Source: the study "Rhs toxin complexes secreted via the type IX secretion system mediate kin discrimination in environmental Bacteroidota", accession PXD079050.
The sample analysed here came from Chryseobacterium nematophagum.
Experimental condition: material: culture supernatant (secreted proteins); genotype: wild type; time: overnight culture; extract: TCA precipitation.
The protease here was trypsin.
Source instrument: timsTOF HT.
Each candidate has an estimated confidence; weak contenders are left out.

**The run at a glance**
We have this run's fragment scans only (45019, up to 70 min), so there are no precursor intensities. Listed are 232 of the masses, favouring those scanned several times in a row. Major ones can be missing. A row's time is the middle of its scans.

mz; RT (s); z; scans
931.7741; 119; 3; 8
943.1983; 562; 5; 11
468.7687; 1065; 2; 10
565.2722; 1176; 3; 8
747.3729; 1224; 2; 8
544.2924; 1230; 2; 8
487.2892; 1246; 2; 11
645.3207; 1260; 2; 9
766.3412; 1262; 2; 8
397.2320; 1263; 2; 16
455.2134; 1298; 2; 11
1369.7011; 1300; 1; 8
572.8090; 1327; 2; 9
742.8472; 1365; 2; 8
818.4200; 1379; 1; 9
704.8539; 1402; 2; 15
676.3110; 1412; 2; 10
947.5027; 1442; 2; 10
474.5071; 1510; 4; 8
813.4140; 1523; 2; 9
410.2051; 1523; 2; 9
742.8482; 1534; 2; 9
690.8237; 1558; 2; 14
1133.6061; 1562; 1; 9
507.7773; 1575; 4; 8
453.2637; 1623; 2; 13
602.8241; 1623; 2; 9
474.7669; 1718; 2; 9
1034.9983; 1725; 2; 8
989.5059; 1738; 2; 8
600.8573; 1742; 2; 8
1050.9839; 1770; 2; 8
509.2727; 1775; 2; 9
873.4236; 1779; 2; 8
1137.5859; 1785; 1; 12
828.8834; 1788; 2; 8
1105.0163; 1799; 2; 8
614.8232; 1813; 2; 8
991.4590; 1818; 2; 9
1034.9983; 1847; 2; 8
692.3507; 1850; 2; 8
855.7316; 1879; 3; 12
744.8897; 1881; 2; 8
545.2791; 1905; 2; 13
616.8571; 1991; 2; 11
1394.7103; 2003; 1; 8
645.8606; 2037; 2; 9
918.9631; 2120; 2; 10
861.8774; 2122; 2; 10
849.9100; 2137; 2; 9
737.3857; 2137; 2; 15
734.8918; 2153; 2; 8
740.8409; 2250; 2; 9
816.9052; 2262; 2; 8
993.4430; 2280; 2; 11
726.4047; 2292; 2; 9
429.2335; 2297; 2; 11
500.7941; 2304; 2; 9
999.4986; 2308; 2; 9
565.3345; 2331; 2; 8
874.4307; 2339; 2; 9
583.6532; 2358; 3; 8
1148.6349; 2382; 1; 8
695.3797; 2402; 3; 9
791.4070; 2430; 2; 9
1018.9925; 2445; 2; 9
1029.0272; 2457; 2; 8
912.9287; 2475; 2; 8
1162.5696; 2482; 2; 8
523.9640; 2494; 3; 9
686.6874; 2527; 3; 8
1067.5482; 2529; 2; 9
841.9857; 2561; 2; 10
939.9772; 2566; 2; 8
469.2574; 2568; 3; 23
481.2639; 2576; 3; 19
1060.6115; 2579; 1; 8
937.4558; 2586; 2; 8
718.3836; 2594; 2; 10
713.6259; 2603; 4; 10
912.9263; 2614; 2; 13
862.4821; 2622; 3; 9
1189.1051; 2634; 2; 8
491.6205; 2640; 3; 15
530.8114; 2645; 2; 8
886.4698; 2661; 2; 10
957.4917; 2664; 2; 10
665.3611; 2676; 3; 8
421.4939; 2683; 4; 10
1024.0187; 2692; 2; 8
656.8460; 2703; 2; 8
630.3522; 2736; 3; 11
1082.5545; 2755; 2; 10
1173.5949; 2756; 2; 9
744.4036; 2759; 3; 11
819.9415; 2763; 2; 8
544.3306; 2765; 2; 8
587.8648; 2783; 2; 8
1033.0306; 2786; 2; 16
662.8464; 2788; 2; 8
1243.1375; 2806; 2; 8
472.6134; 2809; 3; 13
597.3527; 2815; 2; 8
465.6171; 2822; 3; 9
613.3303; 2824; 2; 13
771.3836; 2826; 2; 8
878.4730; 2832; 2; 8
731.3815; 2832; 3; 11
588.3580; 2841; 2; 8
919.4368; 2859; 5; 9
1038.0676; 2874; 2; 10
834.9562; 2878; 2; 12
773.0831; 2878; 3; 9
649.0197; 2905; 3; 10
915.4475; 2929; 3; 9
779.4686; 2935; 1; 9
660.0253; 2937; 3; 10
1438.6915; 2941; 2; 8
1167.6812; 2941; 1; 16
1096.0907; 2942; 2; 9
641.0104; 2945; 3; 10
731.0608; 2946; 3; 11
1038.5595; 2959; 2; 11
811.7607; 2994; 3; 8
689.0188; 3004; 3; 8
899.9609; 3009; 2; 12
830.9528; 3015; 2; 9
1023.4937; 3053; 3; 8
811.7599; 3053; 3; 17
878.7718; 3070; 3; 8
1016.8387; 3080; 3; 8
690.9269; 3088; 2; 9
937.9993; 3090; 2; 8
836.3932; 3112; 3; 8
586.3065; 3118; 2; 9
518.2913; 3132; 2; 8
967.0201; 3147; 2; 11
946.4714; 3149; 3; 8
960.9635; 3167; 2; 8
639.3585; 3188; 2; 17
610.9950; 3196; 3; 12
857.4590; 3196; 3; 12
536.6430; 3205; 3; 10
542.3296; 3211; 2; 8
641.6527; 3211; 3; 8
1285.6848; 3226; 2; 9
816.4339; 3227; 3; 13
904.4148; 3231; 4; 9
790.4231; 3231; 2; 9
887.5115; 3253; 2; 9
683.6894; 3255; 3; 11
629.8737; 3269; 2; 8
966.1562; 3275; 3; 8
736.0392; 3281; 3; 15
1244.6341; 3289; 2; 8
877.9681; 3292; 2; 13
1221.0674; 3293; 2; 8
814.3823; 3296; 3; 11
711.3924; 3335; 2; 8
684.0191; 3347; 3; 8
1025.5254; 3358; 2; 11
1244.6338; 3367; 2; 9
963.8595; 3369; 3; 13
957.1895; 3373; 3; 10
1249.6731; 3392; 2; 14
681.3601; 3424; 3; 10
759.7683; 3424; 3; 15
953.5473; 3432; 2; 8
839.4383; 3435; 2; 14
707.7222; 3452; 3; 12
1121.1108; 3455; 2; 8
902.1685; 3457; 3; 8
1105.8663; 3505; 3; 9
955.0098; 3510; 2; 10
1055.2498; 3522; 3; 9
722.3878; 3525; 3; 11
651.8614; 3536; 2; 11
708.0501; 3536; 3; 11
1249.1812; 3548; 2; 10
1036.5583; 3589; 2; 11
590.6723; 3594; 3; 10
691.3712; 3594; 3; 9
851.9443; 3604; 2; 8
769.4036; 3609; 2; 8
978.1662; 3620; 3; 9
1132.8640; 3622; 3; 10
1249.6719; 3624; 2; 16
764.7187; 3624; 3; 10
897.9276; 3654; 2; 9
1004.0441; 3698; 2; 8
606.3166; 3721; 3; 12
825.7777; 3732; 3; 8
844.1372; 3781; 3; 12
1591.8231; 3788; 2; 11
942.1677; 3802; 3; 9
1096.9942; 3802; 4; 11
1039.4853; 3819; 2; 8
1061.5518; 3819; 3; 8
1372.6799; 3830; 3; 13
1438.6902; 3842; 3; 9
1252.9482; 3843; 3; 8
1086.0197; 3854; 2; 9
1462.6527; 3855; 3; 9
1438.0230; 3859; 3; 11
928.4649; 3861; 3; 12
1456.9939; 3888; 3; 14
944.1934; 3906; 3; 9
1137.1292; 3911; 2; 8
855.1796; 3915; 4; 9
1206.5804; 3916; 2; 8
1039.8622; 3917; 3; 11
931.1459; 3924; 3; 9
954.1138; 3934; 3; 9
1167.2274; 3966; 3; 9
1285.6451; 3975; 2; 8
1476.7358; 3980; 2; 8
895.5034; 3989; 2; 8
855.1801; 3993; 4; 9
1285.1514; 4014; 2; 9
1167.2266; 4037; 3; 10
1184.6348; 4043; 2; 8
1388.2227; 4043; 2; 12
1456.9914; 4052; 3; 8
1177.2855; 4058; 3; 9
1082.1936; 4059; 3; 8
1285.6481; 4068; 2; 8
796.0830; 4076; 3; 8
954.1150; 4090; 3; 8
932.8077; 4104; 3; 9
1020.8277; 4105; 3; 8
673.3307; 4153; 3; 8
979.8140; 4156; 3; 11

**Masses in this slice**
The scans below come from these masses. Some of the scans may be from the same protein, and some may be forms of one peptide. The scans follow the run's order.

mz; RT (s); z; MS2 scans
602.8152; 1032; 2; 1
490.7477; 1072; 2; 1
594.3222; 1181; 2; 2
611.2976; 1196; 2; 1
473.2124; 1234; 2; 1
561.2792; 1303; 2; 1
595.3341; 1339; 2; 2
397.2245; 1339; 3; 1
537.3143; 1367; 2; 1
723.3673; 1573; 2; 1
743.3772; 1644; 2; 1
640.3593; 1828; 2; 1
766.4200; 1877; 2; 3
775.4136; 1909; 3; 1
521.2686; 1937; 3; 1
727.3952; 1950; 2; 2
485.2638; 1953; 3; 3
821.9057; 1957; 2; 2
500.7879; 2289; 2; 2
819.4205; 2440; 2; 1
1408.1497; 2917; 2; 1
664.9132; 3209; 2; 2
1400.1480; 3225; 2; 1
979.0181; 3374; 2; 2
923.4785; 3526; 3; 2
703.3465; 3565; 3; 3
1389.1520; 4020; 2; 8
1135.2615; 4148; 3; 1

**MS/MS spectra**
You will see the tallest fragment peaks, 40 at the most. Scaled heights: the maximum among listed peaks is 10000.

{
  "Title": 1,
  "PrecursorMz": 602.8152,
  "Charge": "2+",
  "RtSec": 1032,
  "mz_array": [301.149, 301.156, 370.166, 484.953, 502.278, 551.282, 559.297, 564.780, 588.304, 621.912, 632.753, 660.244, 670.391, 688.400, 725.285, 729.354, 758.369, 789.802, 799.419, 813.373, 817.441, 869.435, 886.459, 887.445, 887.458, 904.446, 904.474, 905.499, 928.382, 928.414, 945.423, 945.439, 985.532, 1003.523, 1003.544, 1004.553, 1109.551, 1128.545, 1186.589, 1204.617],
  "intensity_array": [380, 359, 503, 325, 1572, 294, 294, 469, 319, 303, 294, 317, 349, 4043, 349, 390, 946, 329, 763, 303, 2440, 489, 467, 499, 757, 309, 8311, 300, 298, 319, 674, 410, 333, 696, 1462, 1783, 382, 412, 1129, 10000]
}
Fragment matches:
- b3, 301.149
- y9^2+, 502.278
- y10^2+, 559.297
- y6-18, 670.391
- y6, 688.400
- b8-18, 813.373
- y7, 817.441
- y8-18, 886.459
- y8-17, 887.445
- y8, 904.474
- b9, 945.423
- y9-18, 985.532
- y9, 1003.544
- y9 M+1, 1004.553
- p, 1204.617
Best candidate: SNVSEGKENLK (0.99)
From: PF03932 family protein CutC (cutC, A0A3M7LAL6)

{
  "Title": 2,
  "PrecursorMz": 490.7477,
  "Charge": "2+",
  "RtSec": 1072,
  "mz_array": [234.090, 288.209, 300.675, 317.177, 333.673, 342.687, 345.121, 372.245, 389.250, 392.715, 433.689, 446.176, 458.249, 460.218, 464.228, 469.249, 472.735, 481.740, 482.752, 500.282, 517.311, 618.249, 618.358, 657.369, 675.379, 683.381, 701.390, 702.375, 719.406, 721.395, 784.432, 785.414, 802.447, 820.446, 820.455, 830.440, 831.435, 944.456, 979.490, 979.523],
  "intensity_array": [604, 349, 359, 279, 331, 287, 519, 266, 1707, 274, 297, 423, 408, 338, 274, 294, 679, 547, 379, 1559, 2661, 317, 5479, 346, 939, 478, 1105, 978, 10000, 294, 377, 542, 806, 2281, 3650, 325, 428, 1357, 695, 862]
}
Fragment matches:
- a2, 234.090
- y5-18^2+, 300.675
- b3-18, 345.121
- y3, 389.250
- b4-18, 446.176
- p-18^2+, 481.740
- y4-17, 500.282
- y4, 517.311
- y5, 618.358
- y6-18, 701.390
- y6-17, 702.375
- y6, 719.406
- y7-18, 802.447
- y7, 820.455
Best candidate: C(cam)TTTQTIR (0.99)
From: L-type lectin-like domain-containing protein (D1632_03300, A0A3M7LE36)

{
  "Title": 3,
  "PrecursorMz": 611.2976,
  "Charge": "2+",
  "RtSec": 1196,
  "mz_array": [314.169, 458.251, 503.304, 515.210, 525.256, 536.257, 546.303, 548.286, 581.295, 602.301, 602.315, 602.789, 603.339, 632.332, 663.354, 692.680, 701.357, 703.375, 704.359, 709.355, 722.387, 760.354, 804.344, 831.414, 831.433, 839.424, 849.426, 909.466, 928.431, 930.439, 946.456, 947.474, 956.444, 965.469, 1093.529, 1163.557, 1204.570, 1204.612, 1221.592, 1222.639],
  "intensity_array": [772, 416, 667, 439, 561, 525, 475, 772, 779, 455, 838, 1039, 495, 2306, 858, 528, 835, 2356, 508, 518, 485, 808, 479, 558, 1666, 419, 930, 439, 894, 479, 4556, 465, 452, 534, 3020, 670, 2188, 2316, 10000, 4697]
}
Fragment matches:
- p-17^2+, 602.789
- y5, 632.332
- y6, 703.375
- y7, 831.433
- y8, 946.456
- y9, 1093.529
- p, 1221.592
Best candidate: GAFDQAEAEKR (0.99)
From: Small ribosomal subunit protein bS16 (rpsP, A0A3M7LAQ3)

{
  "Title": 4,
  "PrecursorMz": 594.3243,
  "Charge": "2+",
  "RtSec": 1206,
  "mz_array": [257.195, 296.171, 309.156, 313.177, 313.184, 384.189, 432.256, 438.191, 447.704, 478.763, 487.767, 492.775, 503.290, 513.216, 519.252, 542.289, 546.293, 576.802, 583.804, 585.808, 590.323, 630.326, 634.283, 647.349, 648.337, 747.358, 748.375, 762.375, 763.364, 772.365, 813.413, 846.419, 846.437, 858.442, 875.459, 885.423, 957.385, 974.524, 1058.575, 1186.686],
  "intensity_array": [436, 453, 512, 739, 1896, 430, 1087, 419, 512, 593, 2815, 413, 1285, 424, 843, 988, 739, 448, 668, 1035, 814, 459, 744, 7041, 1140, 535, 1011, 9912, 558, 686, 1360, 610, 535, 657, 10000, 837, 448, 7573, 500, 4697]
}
Fragment matches:
- b3, 313.184
- y3, 432.256
- y9-18^2+, 478.763
- y9^2+, 487.767
- y4, 503.290
- p-17^2+, 585.808
- y5, 590.323
- y6-17, 630.326
- y6, 647.349
- y7, 762.375
- y8-17, 858.442
- y8, 875.459
- b9, 885.423
- y9, 974.524
Best candidate: NVVLDGSAERK (0.99)
From: DUF4920 domain-containing protein (D1632_11780, A0A3M7L6D8)

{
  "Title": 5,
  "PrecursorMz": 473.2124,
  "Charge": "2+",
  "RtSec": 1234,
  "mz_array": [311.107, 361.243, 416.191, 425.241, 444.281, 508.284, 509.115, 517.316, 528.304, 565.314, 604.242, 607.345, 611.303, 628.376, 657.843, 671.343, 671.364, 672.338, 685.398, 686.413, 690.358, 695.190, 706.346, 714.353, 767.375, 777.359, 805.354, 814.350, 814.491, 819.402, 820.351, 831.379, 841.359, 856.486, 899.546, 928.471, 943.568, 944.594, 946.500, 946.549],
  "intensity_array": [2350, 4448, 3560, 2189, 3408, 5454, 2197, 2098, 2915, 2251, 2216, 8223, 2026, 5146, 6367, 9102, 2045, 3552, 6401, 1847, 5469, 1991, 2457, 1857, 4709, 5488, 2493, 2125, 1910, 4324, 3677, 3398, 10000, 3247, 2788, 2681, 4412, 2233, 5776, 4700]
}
Fragment matches:
- y3, 361.243
- y6^2+, 416.191
- y4-64, 444.281
- y4, 508.284
- y5-64, 607.345
- y5, 671.343
- y6-64, 767.375
- y6-17, 814.350
- y6, 831.379
Best candidate: NC(cam)YM(ox)ITK (0.99)
From: L-type lectin-like domain-containing protein (D1632_03300, A0A3M7LE36)

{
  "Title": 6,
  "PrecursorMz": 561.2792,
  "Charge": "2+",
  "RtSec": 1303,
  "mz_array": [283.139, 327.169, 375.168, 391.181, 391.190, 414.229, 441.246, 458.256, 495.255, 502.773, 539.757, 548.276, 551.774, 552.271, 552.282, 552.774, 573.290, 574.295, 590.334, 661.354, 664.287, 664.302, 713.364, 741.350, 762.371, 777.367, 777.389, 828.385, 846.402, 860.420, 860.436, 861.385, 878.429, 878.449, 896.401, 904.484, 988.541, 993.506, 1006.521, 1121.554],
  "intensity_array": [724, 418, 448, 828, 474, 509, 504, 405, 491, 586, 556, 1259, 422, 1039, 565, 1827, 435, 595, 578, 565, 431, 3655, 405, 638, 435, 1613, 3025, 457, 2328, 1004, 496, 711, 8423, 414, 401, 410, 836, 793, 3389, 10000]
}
Fragment matches:
- b3-18, 327.169
- int(TIC(cam)), 375.168
- y3, 391.181
- b4, 458.256
- y8-17^2+, 495.255
- p-18^2+, 552.271
- p-17^2+, 552.774
- y5, 664.302
- b6-18, 713.364
- y6, 777.389
- b7-18, 828.385
- b7, 846.402
- y7-18, 860.420
- y7-17, 861.385
- y7, 878.429
- y8, 1006.521
- p, 1121.554
Best candidate: DKTIC(cam)IDEK (0.95)
From: L-type lectin-like domain-containing protein (D1632_03300, A0A3M7LE36)

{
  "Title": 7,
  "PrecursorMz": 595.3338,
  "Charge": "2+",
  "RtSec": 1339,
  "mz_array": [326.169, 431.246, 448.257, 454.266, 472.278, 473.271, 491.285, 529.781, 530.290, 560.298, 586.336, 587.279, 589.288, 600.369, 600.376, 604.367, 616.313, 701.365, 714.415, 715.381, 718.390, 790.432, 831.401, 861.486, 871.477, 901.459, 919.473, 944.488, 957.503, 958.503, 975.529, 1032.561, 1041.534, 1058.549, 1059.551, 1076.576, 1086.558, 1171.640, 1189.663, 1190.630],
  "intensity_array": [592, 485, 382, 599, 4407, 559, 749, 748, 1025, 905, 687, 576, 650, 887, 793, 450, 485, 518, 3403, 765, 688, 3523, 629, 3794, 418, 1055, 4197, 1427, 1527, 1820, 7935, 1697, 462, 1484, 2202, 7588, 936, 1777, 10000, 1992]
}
Fragment matches:
- y7^2+, 431.246
- y4-18, 454.266
- y4, 472.278
- y9-18^2+, 529.781
- y5, 600.369
- b6-17, 701.365
- y6, 714.415
- b6, 718.390
- y7, 861.486
- b8, 944.488
- y8-17, 958.503
- y8, 975.529
- y9-17, 1059.551
- y9, 1076.576
- p, 1189.663
Best candidate: ITNFNKPEVK (0.99)
From: Uncharacterized protein (D1632_04665, A0A3M7LEI2)
Likely interfering peptide: ASIEGEISKEK [z=2] - y4 491.285, y5 604.367, y7 790.432, y8 919.473, y9 1032.561

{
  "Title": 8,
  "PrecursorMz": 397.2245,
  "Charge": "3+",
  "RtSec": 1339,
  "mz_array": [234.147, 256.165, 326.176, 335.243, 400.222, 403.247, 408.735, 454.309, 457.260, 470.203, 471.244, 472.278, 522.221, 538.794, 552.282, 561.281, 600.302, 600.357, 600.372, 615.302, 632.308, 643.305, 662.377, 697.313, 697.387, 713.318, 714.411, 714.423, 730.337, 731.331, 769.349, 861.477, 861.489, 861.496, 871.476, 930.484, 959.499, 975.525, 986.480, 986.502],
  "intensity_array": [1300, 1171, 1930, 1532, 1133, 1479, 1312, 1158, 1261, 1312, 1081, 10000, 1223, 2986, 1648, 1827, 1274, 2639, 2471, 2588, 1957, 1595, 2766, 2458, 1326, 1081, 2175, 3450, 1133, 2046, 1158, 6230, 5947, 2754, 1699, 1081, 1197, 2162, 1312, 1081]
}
The same neutral mass as scan 7, in a different charge state and at about the same time. Recurring here: that scan's y4, y5, y6, y7 and y8.
Fragment matches:
- y4, 472.278
- y9^2+, 538.794
- y5, 600.372
- y6-17, 697.387
- y6, 714.411
- y7, 861.477
- y8, 975.525
Best candidate: ITNFNKPEVK (0.99)
From: Uncharacterized protein (D1632_04665, A0A3M7LEI2)

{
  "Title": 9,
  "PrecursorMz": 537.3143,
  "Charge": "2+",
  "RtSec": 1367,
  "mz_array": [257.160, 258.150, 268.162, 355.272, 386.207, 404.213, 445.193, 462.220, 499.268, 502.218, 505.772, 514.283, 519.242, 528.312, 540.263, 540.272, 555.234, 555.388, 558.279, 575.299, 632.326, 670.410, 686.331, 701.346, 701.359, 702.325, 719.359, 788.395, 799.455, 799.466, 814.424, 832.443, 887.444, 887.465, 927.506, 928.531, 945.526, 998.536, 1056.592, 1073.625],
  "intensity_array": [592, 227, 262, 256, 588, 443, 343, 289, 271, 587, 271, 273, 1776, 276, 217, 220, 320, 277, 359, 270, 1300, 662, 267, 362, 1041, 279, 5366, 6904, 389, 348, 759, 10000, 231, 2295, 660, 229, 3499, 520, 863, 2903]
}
Fragment matches:
- y2-18, 257.160
- b3, 355.272
- y3-18, 386.207
- y3, 404.213
- int(SIDE), 445.193
- y4-17, 502.218
- y4, 519.242
- p-18^2+, 528.312
- b5, 555.388
- y5, 632.326
- b6, 670.410
- y6-18, 701.346
- y6-17, 702.325
- y6, 719.359
- b7, 799.455
- y7-18, 814.424
- y7, 832.443
- b8, 927.506
- y8, 945.526
- p, 1073.625
Best candidate: KIISIDEQK (0.99)
From: DUF4920 domain-containing protein (D1632_11780, A0A3M7L6D8)

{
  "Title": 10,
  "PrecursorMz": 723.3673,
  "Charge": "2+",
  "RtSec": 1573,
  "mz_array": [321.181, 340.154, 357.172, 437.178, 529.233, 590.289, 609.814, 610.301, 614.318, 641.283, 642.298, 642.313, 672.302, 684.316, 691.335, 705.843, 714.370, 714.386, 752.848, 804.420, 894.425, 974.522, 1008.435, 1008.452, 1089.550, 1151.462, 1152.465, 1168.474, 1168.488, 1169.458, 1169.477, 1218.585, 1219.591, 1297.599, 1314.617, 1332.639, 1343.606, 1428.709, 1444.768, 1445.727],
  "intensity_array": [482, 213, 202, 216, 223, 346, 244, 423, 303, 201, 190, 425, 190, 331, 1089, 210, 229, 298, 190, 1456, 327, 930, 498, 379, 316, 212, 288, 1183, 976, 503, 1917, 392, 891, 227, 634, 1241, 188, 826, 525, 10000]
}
Fragment matches:
- b3-17, 340.154
- b3, 357.172
- b5, 529.233
- y5, 590.289
- y11^2+, 609.814
- a6, 614.318
- b6, 642.313
- y6, 691.335
- p-18^2+, 714.370
- y7, 804.420
- y9, 974.522
- y10, 1089.550
- y11, 1218.585
- y12-18, 1314.617
- y12, 1332.639
- p, 1445.727
Best candidate: INEDGIITGRDDK (0.99)
From: Uncharacterized protein (D1631_01605, A0A3M7TDJ0)

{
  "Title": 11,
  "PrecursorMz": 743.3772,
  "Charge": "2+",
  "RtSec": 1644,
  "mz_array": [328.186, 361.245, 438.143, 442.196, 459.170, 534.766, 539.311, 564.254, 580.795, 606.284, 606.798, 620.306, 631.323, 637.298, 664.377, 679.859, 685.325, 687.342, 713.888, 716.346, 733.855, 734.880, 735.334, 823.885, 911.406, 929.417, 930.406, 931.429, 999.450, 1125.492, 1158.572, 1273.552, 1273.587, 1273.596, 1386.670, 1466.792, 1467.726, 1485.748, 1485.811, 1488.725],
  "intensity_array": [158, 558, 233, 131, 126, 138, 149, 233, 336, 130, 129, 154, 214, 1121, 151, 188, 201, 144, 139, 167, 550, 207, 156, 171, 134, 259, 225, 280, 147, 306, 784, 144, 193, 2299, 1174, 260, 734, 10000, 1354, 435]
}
Fragment matches:
- b3, 328.186
- y3, 361.245
- int(NC(cam)Y), 438.143
- b5-18, 539.311
- y10^2+, 637.298
- y11-17^2+, 685.325
- y7-18, 911.406
- y7, 929.417
- b9, 1125.492
- y9, 1158.572
- y10, 1273.596
- y11, 1386.670
- p, 1485.748
Best candidate: VIDTKNC(cam)YMITK (0.90)
From: L-type lectin-like domain-containing protein (D1632_03300, A0A3M7LE36)

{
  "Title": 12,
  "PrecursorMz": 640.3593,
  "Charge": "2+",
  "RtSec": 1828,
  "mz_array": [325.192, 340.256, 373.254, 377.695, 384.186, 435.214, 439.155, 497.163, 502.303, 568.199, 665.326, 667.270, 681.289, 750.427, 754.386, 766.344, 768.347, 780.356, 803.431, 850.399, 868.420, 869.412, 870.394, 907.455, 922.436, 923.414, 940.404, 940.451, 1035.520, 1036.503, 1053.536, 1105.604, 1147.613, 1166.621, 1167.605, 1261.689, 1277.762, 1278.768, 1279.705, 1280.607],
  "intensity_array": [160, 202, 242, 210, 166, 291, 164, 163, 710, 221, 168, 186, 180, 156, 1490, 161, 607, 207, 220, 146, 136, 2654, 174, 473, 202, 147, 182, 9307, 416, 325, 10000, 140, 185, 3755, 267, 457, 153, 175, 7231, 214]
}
Fragment matches:
- b3, 340.256
- y3, 373.254
- y6^2+, 377.695
- y7^2+, 435.214
- int(ADDH), 439.155
- int(DDHE), 497.163
- y4, 502.303
- y6, 754.386
- y7, 869.412
- b8, 907.455
- y8-18, 922.436
- y8-17, 923.414
- y8, 940.451
- y9-18, 1035.520
- y9-17, 1036.503
- y9, 1053.536
- b10, 1105.604
- y10, 1166.621
- p, 1279.705
Best candidate: ILIADDHEVVR (0.99)
From: DNA-binding response regulator (D1631_09445, A0A3M7THJ9)

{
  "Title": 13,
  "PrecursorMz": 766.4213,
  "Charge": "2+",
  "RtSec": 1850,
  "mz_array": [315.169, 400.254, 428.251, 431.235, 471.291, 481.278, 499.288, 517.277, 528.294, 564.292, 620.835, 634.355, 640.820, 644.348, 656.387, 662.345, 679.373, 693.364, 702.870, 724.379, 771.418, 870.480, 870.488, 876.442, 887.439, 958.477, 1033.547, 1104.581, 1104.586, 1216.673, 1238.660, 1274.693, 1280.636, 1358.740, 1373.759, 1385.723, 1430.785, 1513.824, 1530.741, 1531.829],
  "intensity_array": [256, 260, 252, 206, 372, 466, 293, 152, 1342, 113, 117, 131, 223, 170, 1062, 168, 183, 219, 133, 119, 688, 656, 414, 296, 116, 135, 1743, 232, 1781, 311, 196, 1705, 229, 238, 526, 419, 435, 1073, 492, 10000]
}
Fragment matches:
- b4, 315.169
- a5, 400.254
- b5, 428.251
- y3, 431.235
- a6, 471.291
- b6-18, 481.278
- b6, 499.288
- y8^2+, 517.277
- y4, 528.294
- a7, 634.355
- b7-18, 644.348
- y5, 656.387
- b7, 662.345
- b13^2+, 693.364
- y6, 771.418
- y7, 870.480
- b9, 876.442
- y8, 1033.547
- y9, 1104.581
- b12, 1238.660
- y11, 1274.693
- y12, 1373.759
- b13, 1385.723
- y13, 1430.785
- p, 1531.829
Best candidate: TGVGLAYVDKPHFK (0.99)
From: Aminomethyltransferase (gcvT, A0A3M7LE30)

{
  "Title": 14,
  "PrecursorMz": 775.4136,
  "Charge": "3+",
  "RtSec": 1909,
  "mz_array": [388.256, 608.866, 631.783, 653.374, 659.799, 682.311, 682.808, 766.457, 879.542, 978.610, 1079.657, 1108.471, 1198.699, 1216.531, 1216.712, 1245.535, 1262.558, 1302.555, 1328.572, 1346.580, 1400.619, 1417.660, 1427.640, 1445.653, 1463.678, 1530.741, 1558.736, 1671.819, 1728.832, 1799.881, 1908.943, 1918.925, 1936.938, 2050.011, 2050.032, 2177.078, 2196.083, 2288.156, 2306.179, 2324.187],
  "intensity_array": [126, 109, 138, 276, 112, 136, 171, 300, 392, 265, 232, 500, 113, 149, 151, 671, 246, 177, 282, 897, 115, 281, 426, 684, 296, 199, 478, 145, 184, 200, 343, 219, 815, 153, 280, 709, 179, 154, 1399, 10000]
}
Fragment matches:
- y3, 388.256
- b14, 1671.819
- b15, 1799.881
- a16, 1908.943
- b16-18, 1918.925
- b16, 1936.938
- b17, 2050.032
- p, 2324.187
Best candidate: (pyro)-QTVDHITLDFDQFKKHIQK (0.60); alternatively something else (0.40)
From: Nuclear transport factor 2 family protein (D1631_05850, A0A3M7TDX1), if the peptide is right

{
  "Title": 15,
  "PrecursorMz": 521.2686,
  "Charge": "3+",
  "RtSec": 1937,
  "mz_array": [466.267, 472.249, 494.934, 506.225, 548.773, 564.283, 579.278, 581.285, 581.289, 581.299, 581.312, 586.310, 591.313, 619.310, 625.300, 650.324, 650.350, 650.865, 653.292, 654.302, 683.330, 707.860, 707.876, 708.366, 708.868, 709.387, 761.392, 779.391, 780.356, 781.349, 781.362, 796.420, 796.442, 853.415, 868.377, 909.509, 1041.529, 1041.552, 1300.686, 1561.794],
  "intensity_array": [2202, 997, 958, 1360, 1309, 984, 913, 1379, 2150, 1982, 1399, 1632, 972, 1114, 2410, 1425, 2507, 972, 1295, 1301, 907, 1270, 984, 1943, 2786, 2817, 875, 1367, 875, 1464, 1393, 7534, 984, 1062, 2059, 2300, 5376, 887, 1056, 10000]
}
Fragment matches:
- y4, 466.267
- y12^3+, 472.249
- b4, 506.225
- b9^2+, 548.773
- y5, 581.289
- y10^2+, 586.310
- a5, 625.300
- y11^2+, 650.350
- b5, 653.292
- y12^2+, 707.860
- y12^2+ M+1, 708.366
- y12^2+ M+2, 708.868
- y6, 709.387
- y7-17, 779.391
- y7, 796.420
- b7, 853.415
- y8, 909.509
- p, 1561.794
Best candidate: FDKDFISKDTFAK (0.99)
From: Aminomethyltransferase (gcvT, A0A3M7LE30)

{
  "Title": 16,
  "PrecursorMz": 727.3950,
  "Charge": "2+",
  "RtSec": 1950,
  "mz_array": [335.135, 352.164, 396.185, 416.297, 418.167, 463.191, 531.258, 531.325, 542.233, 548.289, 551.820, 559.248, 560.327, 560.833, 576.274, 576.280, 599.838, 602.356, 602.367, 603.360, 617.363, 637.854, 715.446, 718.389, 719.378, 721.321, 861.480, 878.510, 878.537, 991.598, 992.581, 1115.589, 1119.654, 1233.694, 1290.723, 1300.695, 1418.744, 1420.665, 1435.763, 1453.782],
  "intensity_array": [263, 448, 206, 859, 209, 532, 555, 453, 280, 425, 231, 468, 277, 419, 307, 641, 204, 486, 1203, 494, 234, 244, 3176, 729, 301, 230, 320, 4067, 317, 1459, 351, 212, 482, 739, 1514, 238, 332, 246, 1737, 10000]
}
Fragment matches:
- b3, 335.135
- y3, 416.297
- b4, 463.191
- y4, 531.325
- y9-17^2+, 551.820
- b5-17, 559.248
- y9^2+, 560.327
- b5, 576.280
- y5, 602.367
- y10^2+, 617.363
- y6, 715.446
- p-18^2+, 718.389
- b6-18, 721.321
- y7-17, 861.480
- y7, 878.510
- y8, 991.598
- y9, 1119.654
- y10, 1233.694
- y11, 1290.723
- p, 1453.782
Best candidate: YGNQLYLADKIR (0.99)
From: L-type lectin-like domain-containing protein (D1632_03300, A0A3M7LE36)

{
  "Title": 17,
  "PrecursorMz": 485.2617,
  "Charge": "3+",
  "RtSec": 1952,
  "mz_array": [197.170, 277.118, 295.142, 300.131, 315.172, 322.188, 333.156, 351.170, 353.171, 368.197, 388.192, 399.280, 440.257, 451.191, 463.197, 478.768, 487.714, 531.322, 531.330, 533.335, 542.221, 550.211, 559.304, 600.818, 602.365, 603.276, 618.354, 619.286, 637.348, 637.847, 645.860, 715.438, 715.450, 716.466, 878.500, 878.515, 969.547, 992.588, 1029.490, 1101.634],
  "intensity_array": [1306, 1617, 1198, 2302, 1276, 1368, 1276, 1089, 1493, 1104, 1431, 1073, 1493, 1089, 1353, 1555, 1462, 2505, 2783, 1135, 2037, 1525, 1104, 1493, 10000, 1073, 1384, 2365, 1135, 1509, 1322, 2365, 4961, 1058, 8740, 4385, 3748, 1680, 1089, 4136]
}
The same neutral mass as scan 16, at another charge and at about the same time. Shared peaks include scan 16's b4, y4, y5, y6 and y7.
Fragment matches:
- int(GNQ), 300.131
- b4, 463.197
- y4, 531.322
- y5, 602.365
- y11-17^2+, 637.348
- y11-17^2+ M+1, 637.847
- y11^2+, 645.860
- y6, 715.450
- y7, 878.515
- y9-18, 1101.634
Best candidate: YGNQLYLADKIR (0.99)
From: L-type lectin-like domain-containing protein (D1632_03300, A0A3M7LE36)

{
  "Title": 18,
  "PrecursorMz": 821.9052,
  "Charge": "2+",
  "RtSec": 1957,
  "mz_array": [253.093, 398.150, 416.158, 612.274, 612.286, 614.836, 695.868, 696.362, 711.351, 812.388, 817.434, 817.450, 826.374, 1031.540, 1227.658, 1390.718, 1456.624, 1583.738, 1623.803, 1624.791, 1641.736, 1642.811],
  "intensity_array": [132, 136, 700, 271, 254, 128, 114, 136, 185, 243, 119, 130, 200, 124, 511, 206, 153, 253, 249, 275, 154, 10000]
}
Fragment matches:
- b2, 253.093
- b3-18, 398.150
- b3, 416.158
- b5, 612.274
- y13^2+, 695.868
- b6, 711.351
- y8, 817.434
- b7, 826.374
- y10, 1031.540
- y12, 1227.658
- y13, 1390.718
- p, 1642.811
Best candidate: HDYPVVDSEGNIIGK (0.90)
From: Aminomethyltransferase (gcvT, A0A3M7LE30)

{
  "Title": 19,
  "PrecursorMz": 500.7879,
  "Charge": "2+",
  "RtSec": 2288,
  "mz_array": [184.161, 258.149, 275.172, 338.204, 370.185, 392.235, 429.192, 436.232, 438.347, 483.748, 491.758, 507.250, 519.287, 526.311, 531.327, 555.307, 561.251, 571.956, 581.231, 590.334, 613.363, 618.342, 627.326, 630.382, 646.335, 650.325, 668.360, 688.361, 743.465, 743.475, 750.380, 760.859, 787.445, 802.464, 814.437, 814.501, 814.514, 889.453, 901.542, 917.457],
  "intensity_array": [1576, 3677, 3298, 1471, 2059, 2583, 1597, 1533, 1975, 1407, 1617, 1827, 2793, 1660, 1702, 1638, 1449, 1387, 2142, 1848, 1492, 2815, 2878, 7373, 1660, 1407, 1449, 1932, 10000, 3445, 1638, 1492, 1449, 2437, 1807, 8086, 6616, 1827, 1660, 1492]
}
Fragment matches:
- y2-17, 258.149
- y2, 275.172
- y5-17, 613.363
- y5, 630.382
- y6, 743.465
- y7, 814.501
Best candidate: DAALEILQK (0.95)
From: 6,7-dimethyl-8-ribityllumazine synthase (ribH, A0A3M7LFM8)

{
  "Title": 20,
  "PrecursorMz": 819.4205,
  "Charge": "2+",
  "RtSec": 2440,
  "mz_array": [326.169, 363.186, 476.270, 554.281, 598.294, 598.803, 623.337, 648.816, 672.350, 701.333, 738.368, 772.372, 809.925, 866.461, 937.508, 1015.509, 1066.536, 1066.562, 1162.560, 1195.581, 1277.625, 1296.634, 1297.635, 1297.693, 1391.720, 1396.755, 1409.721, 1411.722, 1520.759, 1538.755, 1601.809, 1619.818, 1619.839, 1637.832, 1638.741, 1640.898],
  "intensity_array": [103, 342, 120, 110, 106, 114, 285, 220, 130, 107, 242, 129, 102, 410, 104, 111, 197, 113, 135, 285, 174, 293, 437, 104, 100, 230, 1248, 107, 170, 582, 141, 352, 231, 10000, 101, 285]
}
Fragment matches:
- y3, 363.186
- y4, 476.270
- b5-18, 554.281
- y10^2+, 598.294
- y5, 623.337
- y11^2+, 648.816
- b6, 701.333
- y6, 738.368
- b7, 772.372
- y7, 866.461
- y8, 937.508
- y9, 1066.536
- b10, 1162.560
- y10, 1195.581
- y11, 1296.634
- y11 M+1, 1297.635
- y12, 1409.721
- y13-18, 1520.759
- y13, 1538.755
- p, 1637.832
Best candidate: VELTEEAKDFISEK (0.99)
From: ATP-dependent Clp protease ATP-binding subunit (D1631_03040, A0A3M7LEQ3)

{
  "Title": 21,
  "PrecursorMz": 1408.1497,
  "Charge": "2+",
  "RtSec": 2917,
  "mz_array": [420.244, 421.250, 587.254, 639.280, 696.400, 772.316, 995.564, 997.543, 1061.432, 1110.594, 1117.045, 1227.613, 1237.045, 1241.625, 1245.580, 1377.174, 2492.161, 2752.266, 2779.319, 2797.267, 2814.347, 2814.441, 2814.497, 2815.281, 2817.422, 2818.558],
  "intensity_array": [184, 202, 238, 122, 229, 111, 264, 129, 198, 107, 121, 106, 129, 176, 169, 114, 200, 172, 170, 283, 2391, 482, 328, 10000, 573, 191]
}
Fragment matches:
- y4, 420.244
- b6-18, 639.280
- y6, 696.400
- b7, 772.316
- b10, 1061.432
- p, 2815.281
Best candidate: YYTSAADAM(ox)AGTNEIMNPTTYLSVSK (0.50); alternatively YYTSAADAMAGTNEIM(ox)NPTTYLSVSK (0.05); alternatively something else (0.45)
The site of the modification is ambiguous.
From: L-type lectin-like domain-containing protein (D1632_03300, A0A3M7LE36), if the peptide is right

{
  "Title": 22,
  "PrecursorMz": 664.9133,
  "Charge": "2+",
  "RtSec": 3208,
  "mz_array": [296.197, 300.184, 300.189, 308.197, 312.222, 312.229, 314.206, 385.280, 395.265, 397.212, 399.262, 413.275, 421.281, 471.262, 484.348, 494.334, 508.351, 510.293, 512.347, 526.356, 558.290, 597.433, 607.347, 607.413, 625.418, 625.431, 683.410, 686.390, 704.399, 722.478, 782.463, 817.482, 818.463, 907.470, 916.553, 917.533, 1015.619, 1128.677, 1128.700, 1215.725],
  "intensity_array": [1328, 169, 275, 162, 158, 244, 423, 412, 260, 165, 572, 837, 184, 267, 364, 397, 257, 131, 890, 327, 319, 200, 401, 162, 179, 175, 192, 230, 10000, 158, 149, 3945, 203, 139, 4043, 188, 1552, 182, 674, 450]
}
Fragment matches:
- b3-18, 296.197
- int(LPP), 308.197
- int(LVV), 312.229
- b3, 314.206
- a4, 385.280
- b4-18, 395.265
- y3, 397.212
- int(SLVV), 399.262
- b4, 413.275
- int(LPPI), 421.281
- int(PPIY), 471.262
- a5, 484.348
- b5-18, 494.334
- y4, 510.293
- b5, 512.347
- int(PPIYS), 558.290
- a6, 597.433
- y5, 607.347
- b6-18, 607.413
- b6, 625.431
- y6-18, 686.390
- y6, 704.399
- b7, 722.478
- y7, 817.482
- y8, 916.553
- y9, 1015.619
- y10, 1128.700
- y11, 1215.725
Best candidate: ISLVVLPPIYSK (0.99)
From: L-type lectin-like domain-containing protein (D1632_03300, A0A3M7LE36)

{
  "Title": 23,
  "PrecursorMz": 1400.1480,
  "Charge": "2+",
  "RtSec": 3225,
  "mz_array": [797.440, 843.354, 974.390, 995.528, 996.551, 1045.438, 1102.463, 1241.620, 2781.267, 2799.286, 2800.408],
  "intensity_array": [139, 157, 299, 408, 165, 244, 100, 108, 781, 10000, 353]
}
Fragment matches:
- y7, 797.440
- b8, 843.354
- b9, 974.390
- y9, 995.528
- b10, 1045.438
- b11, 1102.463
- p, 2799.286
Best candidate: YYTSAADAMAGTNEIMNPTTYLSVSK (0.60); alternatively something else (0.40)
From: L-type lectin-like domain-containing protein (D1632_03300, A0A3M7LE36), if the peptide is right

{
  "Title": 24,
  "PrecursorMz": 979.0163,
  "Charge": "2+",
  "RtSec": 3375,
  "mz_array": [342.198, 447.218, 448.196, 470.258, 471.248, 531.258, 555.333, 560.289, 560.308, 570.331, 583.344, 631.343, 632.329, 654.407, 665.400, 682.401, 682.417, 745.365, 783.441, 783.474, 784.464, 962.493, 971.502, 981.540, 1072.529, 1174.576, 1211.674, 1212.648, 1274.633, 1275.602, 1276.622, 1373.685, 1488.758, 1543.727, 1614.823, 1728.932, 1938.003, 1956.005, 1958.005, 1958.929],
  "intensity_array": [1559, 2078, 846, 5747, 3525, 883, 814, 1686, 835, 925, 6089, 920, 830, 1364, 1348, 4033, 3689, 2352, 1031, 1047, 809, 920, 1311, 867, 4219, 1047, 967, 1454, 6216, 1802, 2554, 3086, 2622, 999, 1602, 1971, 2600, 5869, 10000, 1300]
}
Fragment matches:
- b3, 342.198
- y4, 447.218
- b4, 470.258
- y5, 560.308
- b5, 583.344
- y6, 631.343
- b6-17, 665.400
- b6, 682.417
- b7, 783.474
- b9-17, 981.540
- y10, 1072.529
- b11, 1211.674
- y12, 1274.633
- y13, 1373.685
- y15, 1614.823
Best candidate: DLLQLVTTNNVNALENGK with an M+1 precursor (0.90)
From: Aminomethyltransferase (gcvT, A0A3M7LE30)

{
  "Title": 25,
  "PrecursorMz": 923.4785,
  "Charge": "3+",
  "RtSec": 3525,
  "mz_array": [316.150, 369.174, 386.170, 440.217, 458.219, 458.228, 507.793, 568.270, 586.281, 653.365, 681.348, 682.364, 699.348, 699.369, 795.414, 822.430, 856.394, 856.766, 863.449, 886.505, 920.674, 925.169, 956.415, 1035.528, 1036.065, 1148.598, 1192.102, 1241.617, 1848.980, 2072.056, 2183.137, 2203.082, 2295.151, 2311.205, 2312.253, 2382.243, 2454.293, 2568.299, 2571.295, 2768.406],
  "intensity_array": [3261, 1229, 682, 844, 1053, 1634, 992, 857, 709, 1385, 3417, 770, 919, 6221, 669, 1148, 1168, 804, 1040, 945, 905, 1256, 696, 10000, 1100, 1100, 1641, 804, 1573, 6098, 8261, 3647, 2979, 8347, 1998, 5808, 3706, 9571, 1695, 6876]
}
Fragment matches:
- b3, 316.150
- b4-18, 369.174
- int(DAAQ), 386.170
- b5-18, 440.217
- b5, 458.228
- y9^2+, 507.793
- b6-18, 568.270
- b6, 586.281
- b7-18, 681.348
- b7, 699.369
- y23^3+, 856.766
- y8, 886.505
- y18^2+, 1035.528
- y19, 2183.137
- y20, 2311.205
- y21, 2382.243
- y23, 2568.299
- p, 2768.406
Best candidate: TVDAAQLPFTFGEEFTKDNQGLVLK (0.90)
From: Uncharacterized protein (D1632_04665, A0A3M7LEI2)

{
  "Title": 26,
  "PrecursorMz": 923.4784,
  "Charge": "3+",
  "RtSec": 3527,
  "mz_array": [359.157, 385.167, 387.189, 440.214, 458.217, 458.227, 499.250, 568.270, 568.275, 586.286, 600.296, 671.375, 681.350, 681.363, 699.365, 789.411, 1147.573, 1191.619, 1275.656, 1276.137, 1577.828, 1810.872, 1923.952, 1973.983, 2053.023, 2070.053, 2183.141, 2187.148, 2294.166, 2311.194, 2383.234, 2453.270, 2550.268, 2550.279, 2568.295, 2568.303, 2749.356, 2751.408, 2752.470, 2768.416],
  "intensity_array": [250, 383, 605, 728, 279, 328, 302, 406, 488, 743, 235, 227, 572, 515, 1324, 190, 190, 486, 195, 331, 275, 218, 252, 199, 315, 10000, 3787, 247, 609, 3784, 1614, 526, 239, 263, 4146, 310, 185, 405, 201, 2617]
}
Same precursor as scan 25 and at about the same time. The peaks in common include that scan's b5, b6, b7, y19, y20 and y23.
Fragment matches:
- b4, 387.189
- b5-18, 440.214
- b5, 458.227
- b6-18, 568.275
- b6, 586.286
- a7, 671.375
- b7-18, 681.363
- b7, 699.365
- y14^2+, 789.411
- y20-17^2+, 1147.573
- b11, 1191.619
- y23-18^2+, 1275.656
- y23-17^2+, 1276.137
- y14, 1577.828
- y18-17, 2053.023
- y18, 2070.053
- y19, 2183.141
- y20-17, 2294.166
- y20, 2311.194
- y22, 2453.270
- y23-18, 2550.279
- y23, 2568.295
- p, 2768.416
Best candidate: TVDAAQLPFTFGEEFTKDNQGLVLK (0.90)
From: Uncharacterized protein (D1632_04665, A0A3M7LEI2)

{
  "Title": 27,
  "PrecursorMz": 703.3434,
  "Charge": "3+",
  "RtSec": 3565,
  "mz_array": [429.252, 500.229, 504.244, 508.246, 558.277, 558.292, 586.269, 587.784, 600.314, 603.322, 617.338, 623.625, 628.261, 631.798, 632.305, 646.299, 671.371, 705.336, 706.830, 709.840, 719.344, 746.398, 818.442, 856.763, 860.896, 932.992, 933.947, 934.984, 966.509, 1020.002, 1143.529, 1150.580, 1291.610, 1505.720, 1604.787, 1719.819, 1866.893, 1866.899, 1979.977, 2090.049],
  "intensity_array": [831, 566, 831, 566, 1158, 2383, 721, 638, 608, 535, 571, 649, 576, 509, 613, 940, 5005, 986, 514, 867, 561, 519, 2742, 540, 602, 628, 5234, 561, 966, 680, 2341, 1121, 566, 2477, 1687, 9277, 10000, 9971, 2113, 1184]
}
Fragment matches:
- y5, 429.252
- b5, 504.244
- b10^2+, 508.246
- y6, 558.292
- b6, 603.322
- y12-18^2+, 632.305
- y7, 671.371
- y13^2+, 709.840
- b13^2+, 719.344
- y8, 818.442
- y17^2+, 933.947
- b11, 1143.529
- y11, 1150.580
- y14, 1505.720
- y15, 1604.787
- y16, 1719.819
- y17, 1866.893
- y18, 1979.977
Best candidate: AGLFDVSHMGQFFIEGPGAK (0.99)
From: Aminomethyltransferase (gcvT, A0A3M7LE30)

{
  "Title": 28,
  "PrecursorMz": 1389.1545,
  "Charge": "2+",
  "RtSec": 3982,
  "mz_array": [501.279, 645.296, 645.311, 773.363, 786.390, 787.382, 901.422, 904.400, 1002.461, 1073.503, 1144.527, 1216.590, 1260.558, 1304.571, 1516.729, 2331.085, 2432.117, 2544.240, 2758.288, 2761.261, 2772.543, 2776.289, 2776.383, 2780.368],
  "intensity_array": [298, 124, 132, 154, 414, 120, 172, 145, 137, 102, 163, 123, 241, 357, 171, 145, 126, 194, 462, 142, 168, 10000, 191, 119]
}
Fragment matches: no assignments
Best candidate: unassigned
Seems to contain ions of: NMVTGAAQMDGAILVC(cam)AATDGPMPQTR [z=2] - y4 501.279, b8 773.363, y7 786.390, y8 901.422, b9 904.400, y9 1002.461, y10 1073.503, y12 1304.571, y14 1516.729, y23 2331.085

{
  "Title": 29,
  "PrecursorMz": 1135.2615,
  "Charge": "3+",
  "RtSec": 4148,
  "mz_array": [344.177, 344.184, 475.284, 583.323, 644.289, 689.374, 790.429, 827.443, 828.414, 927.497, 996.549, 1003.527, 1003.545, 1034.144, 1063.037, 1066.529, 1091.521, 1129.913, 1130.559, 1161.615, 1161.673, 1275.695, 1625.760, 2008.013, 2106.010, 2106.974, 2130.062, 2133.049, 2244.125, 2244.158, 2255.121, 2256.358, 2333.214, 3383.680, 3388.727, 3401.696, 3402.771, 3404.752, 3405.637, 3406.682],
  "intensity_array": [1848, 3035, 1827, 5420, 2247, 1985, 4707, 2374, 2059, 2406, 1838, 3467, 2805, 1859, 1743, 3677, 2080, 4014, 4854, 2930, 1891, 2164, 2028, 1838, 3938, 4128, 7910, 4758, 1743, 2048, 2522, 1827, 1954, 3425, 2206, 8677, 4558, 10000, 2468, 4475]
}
Fragment matches:
- y5, 475.284
- y7, 689.374
- y8, 790.429
- y10, 1003.545
- y12, 1161.615
- b15-17, 1625.760
- b19, 2130.062
Best candidate: NIILTEC(cam)NNNNIGTAIFNLLSANVTDVAGVTK (0.60); alternatively something else (0.40)
From: L-type lectin-like domain-containing protein (D1632_03300, A0A3M7LE36), if the peptide is right

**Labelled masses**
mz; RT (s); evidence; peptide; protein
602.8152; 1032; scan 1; SNVSEGKENLK; cutC
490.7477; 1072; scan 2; C(cam)TTTQTIR; L-type lectin-like domain-containing protein (A0A3M7LE36)
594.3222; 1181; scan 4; NVVLDGSAERK; DUF4920 domain-containing protein (A0A3M7L6D8)
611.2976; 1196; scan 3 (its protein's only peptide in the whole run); GAFDQAEAEKR; rpsP (rests on one peptide)
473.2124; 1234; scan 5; NC(cam)YM(ox)ITK; L-type lectin-like domain-containing protein (A0A3M7LE36)
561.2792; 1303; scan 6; DKTIC(cam)IDEK; L-type lectin-like domain-containing protein (A0A3M7LE36)
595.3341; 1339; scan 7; ITNFNKPEVK; Uncharacterized protein (A0A3M7LEI2)
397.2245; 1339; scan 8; ITNFNKPEVK; Uncharacterized protein (A0A3M7LEI2)
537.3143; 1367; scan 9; KIISIDEQK; DUF4920 domain-containing protein (A0A3M7L6D8)
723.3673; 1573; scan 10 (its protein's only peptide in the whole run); INEDGIITGRDDK; Uncharacterized protein (A0A3M7TDJ0) (rests on one peptide)
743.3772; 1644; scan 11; VIDTKNC(cam)YMITK; L-type lectin-like domain-containing protein (A0A3M7LE36)
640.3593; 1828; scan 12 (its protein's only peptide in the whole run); ILIADDHEVVR; DNA-binding response regulator (A0A3M7THJ9) (rests on one peptide)
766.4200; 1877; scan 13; TGVGLAYVDKPHFK; gcvT
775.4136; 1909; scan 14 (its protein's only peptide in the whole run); (pyro)-QTVDHITLDFDQFKKHIQK (uncertain); Nuclear transport factor 2 family protein (A0A3M7TDX1), if the peptide is right (rests on one peptide)
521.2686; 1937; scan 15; FDKDFISKDTFAK; gcvT
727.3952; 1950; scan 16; YGNQLYLADKIR; L-type lectin-like domain-containing protein (A0A3M7LE36)
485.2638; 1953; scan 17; YGNQLYLADKIR; L-type lectin-like domain-containing protein (A0A3M7LE36)
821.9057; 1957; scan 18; HDYPVVDSEGNIIGK; gcvT
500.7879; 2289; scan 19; DAALEILQK; ribH
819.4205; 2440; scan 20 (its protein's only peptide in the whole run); VELTEEAKDFISEK; ATP-dependent Clp protease ATP-binding subunit (A0A3M7LEQ3) (rests on one peptide)
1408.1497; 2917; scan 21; YYTSAADAM(ox)AGTNEIMNPTTYLSVSK (uncertain); L-type lectin-like domain-containing protein (A0A3M7LE36), if the peptide is right
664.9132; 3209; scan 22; ISLVVLPPIYSK; L-type lectin-like domain-containing protein (A0A3M7LE36)
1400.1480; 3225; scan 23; YYTSAADAMAGTNEIMNPTTYLSVSK (uncertain); L-type lectin-like domain-containing protein (A0A3M7LE36), if the peptide is right
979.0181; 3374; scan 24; DLLQLVTTNNVNALENGK with an M+1 precursor; gcvT
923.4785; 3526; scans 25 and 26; TVDAAQLPFTFGEEFTKDNQGLVLK; Uncharacterized protein (A0A3M7LEI2)
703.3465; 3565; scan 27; AGLFDVSHMGQFFIEGPGAK; gcvT
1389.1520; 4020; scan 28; no label; -
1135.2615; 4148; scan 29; NIILTEC(cam)NNNNIGTAIFNLLSANVTDVAGVTK (uncertain); L-type lectin-like domain-containing protein (A0A3M7LE36), if the peptide is right

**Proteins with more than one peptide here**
- Scans 2, 5, 6, 11, 16, 17 and 22: 6 peptides of L-type lectin-like domain-containing protein (D1632_03300, A0A3M7LE36). These scans cover residues 501-524, 528-536, 576-583 and 692-703 of its 749 residues. Scans 21, 23 and 29 may belong here too.
- Scans 4 and 9: 2 peptides of DUF4920 domain-containing protein (D1632_11780, A0A3M7L6D8). These scans cover residues 119-137 of its 171 residues.
- Scans 7, 8, 25 and 26: 2 peptides of Uncharacterized protein (D1632_04665, A0A3M7LEI2). These scans cover residues 79-113 of its 178 residues.
- Scans 13, 15, 18, 24 and 27: 5 peptides of Aminomethyltransferase (gcvT, A0A3M7LE30). These scans cover residues 43-80, 260-272, 295-309 and 321-334 of its 358 residues.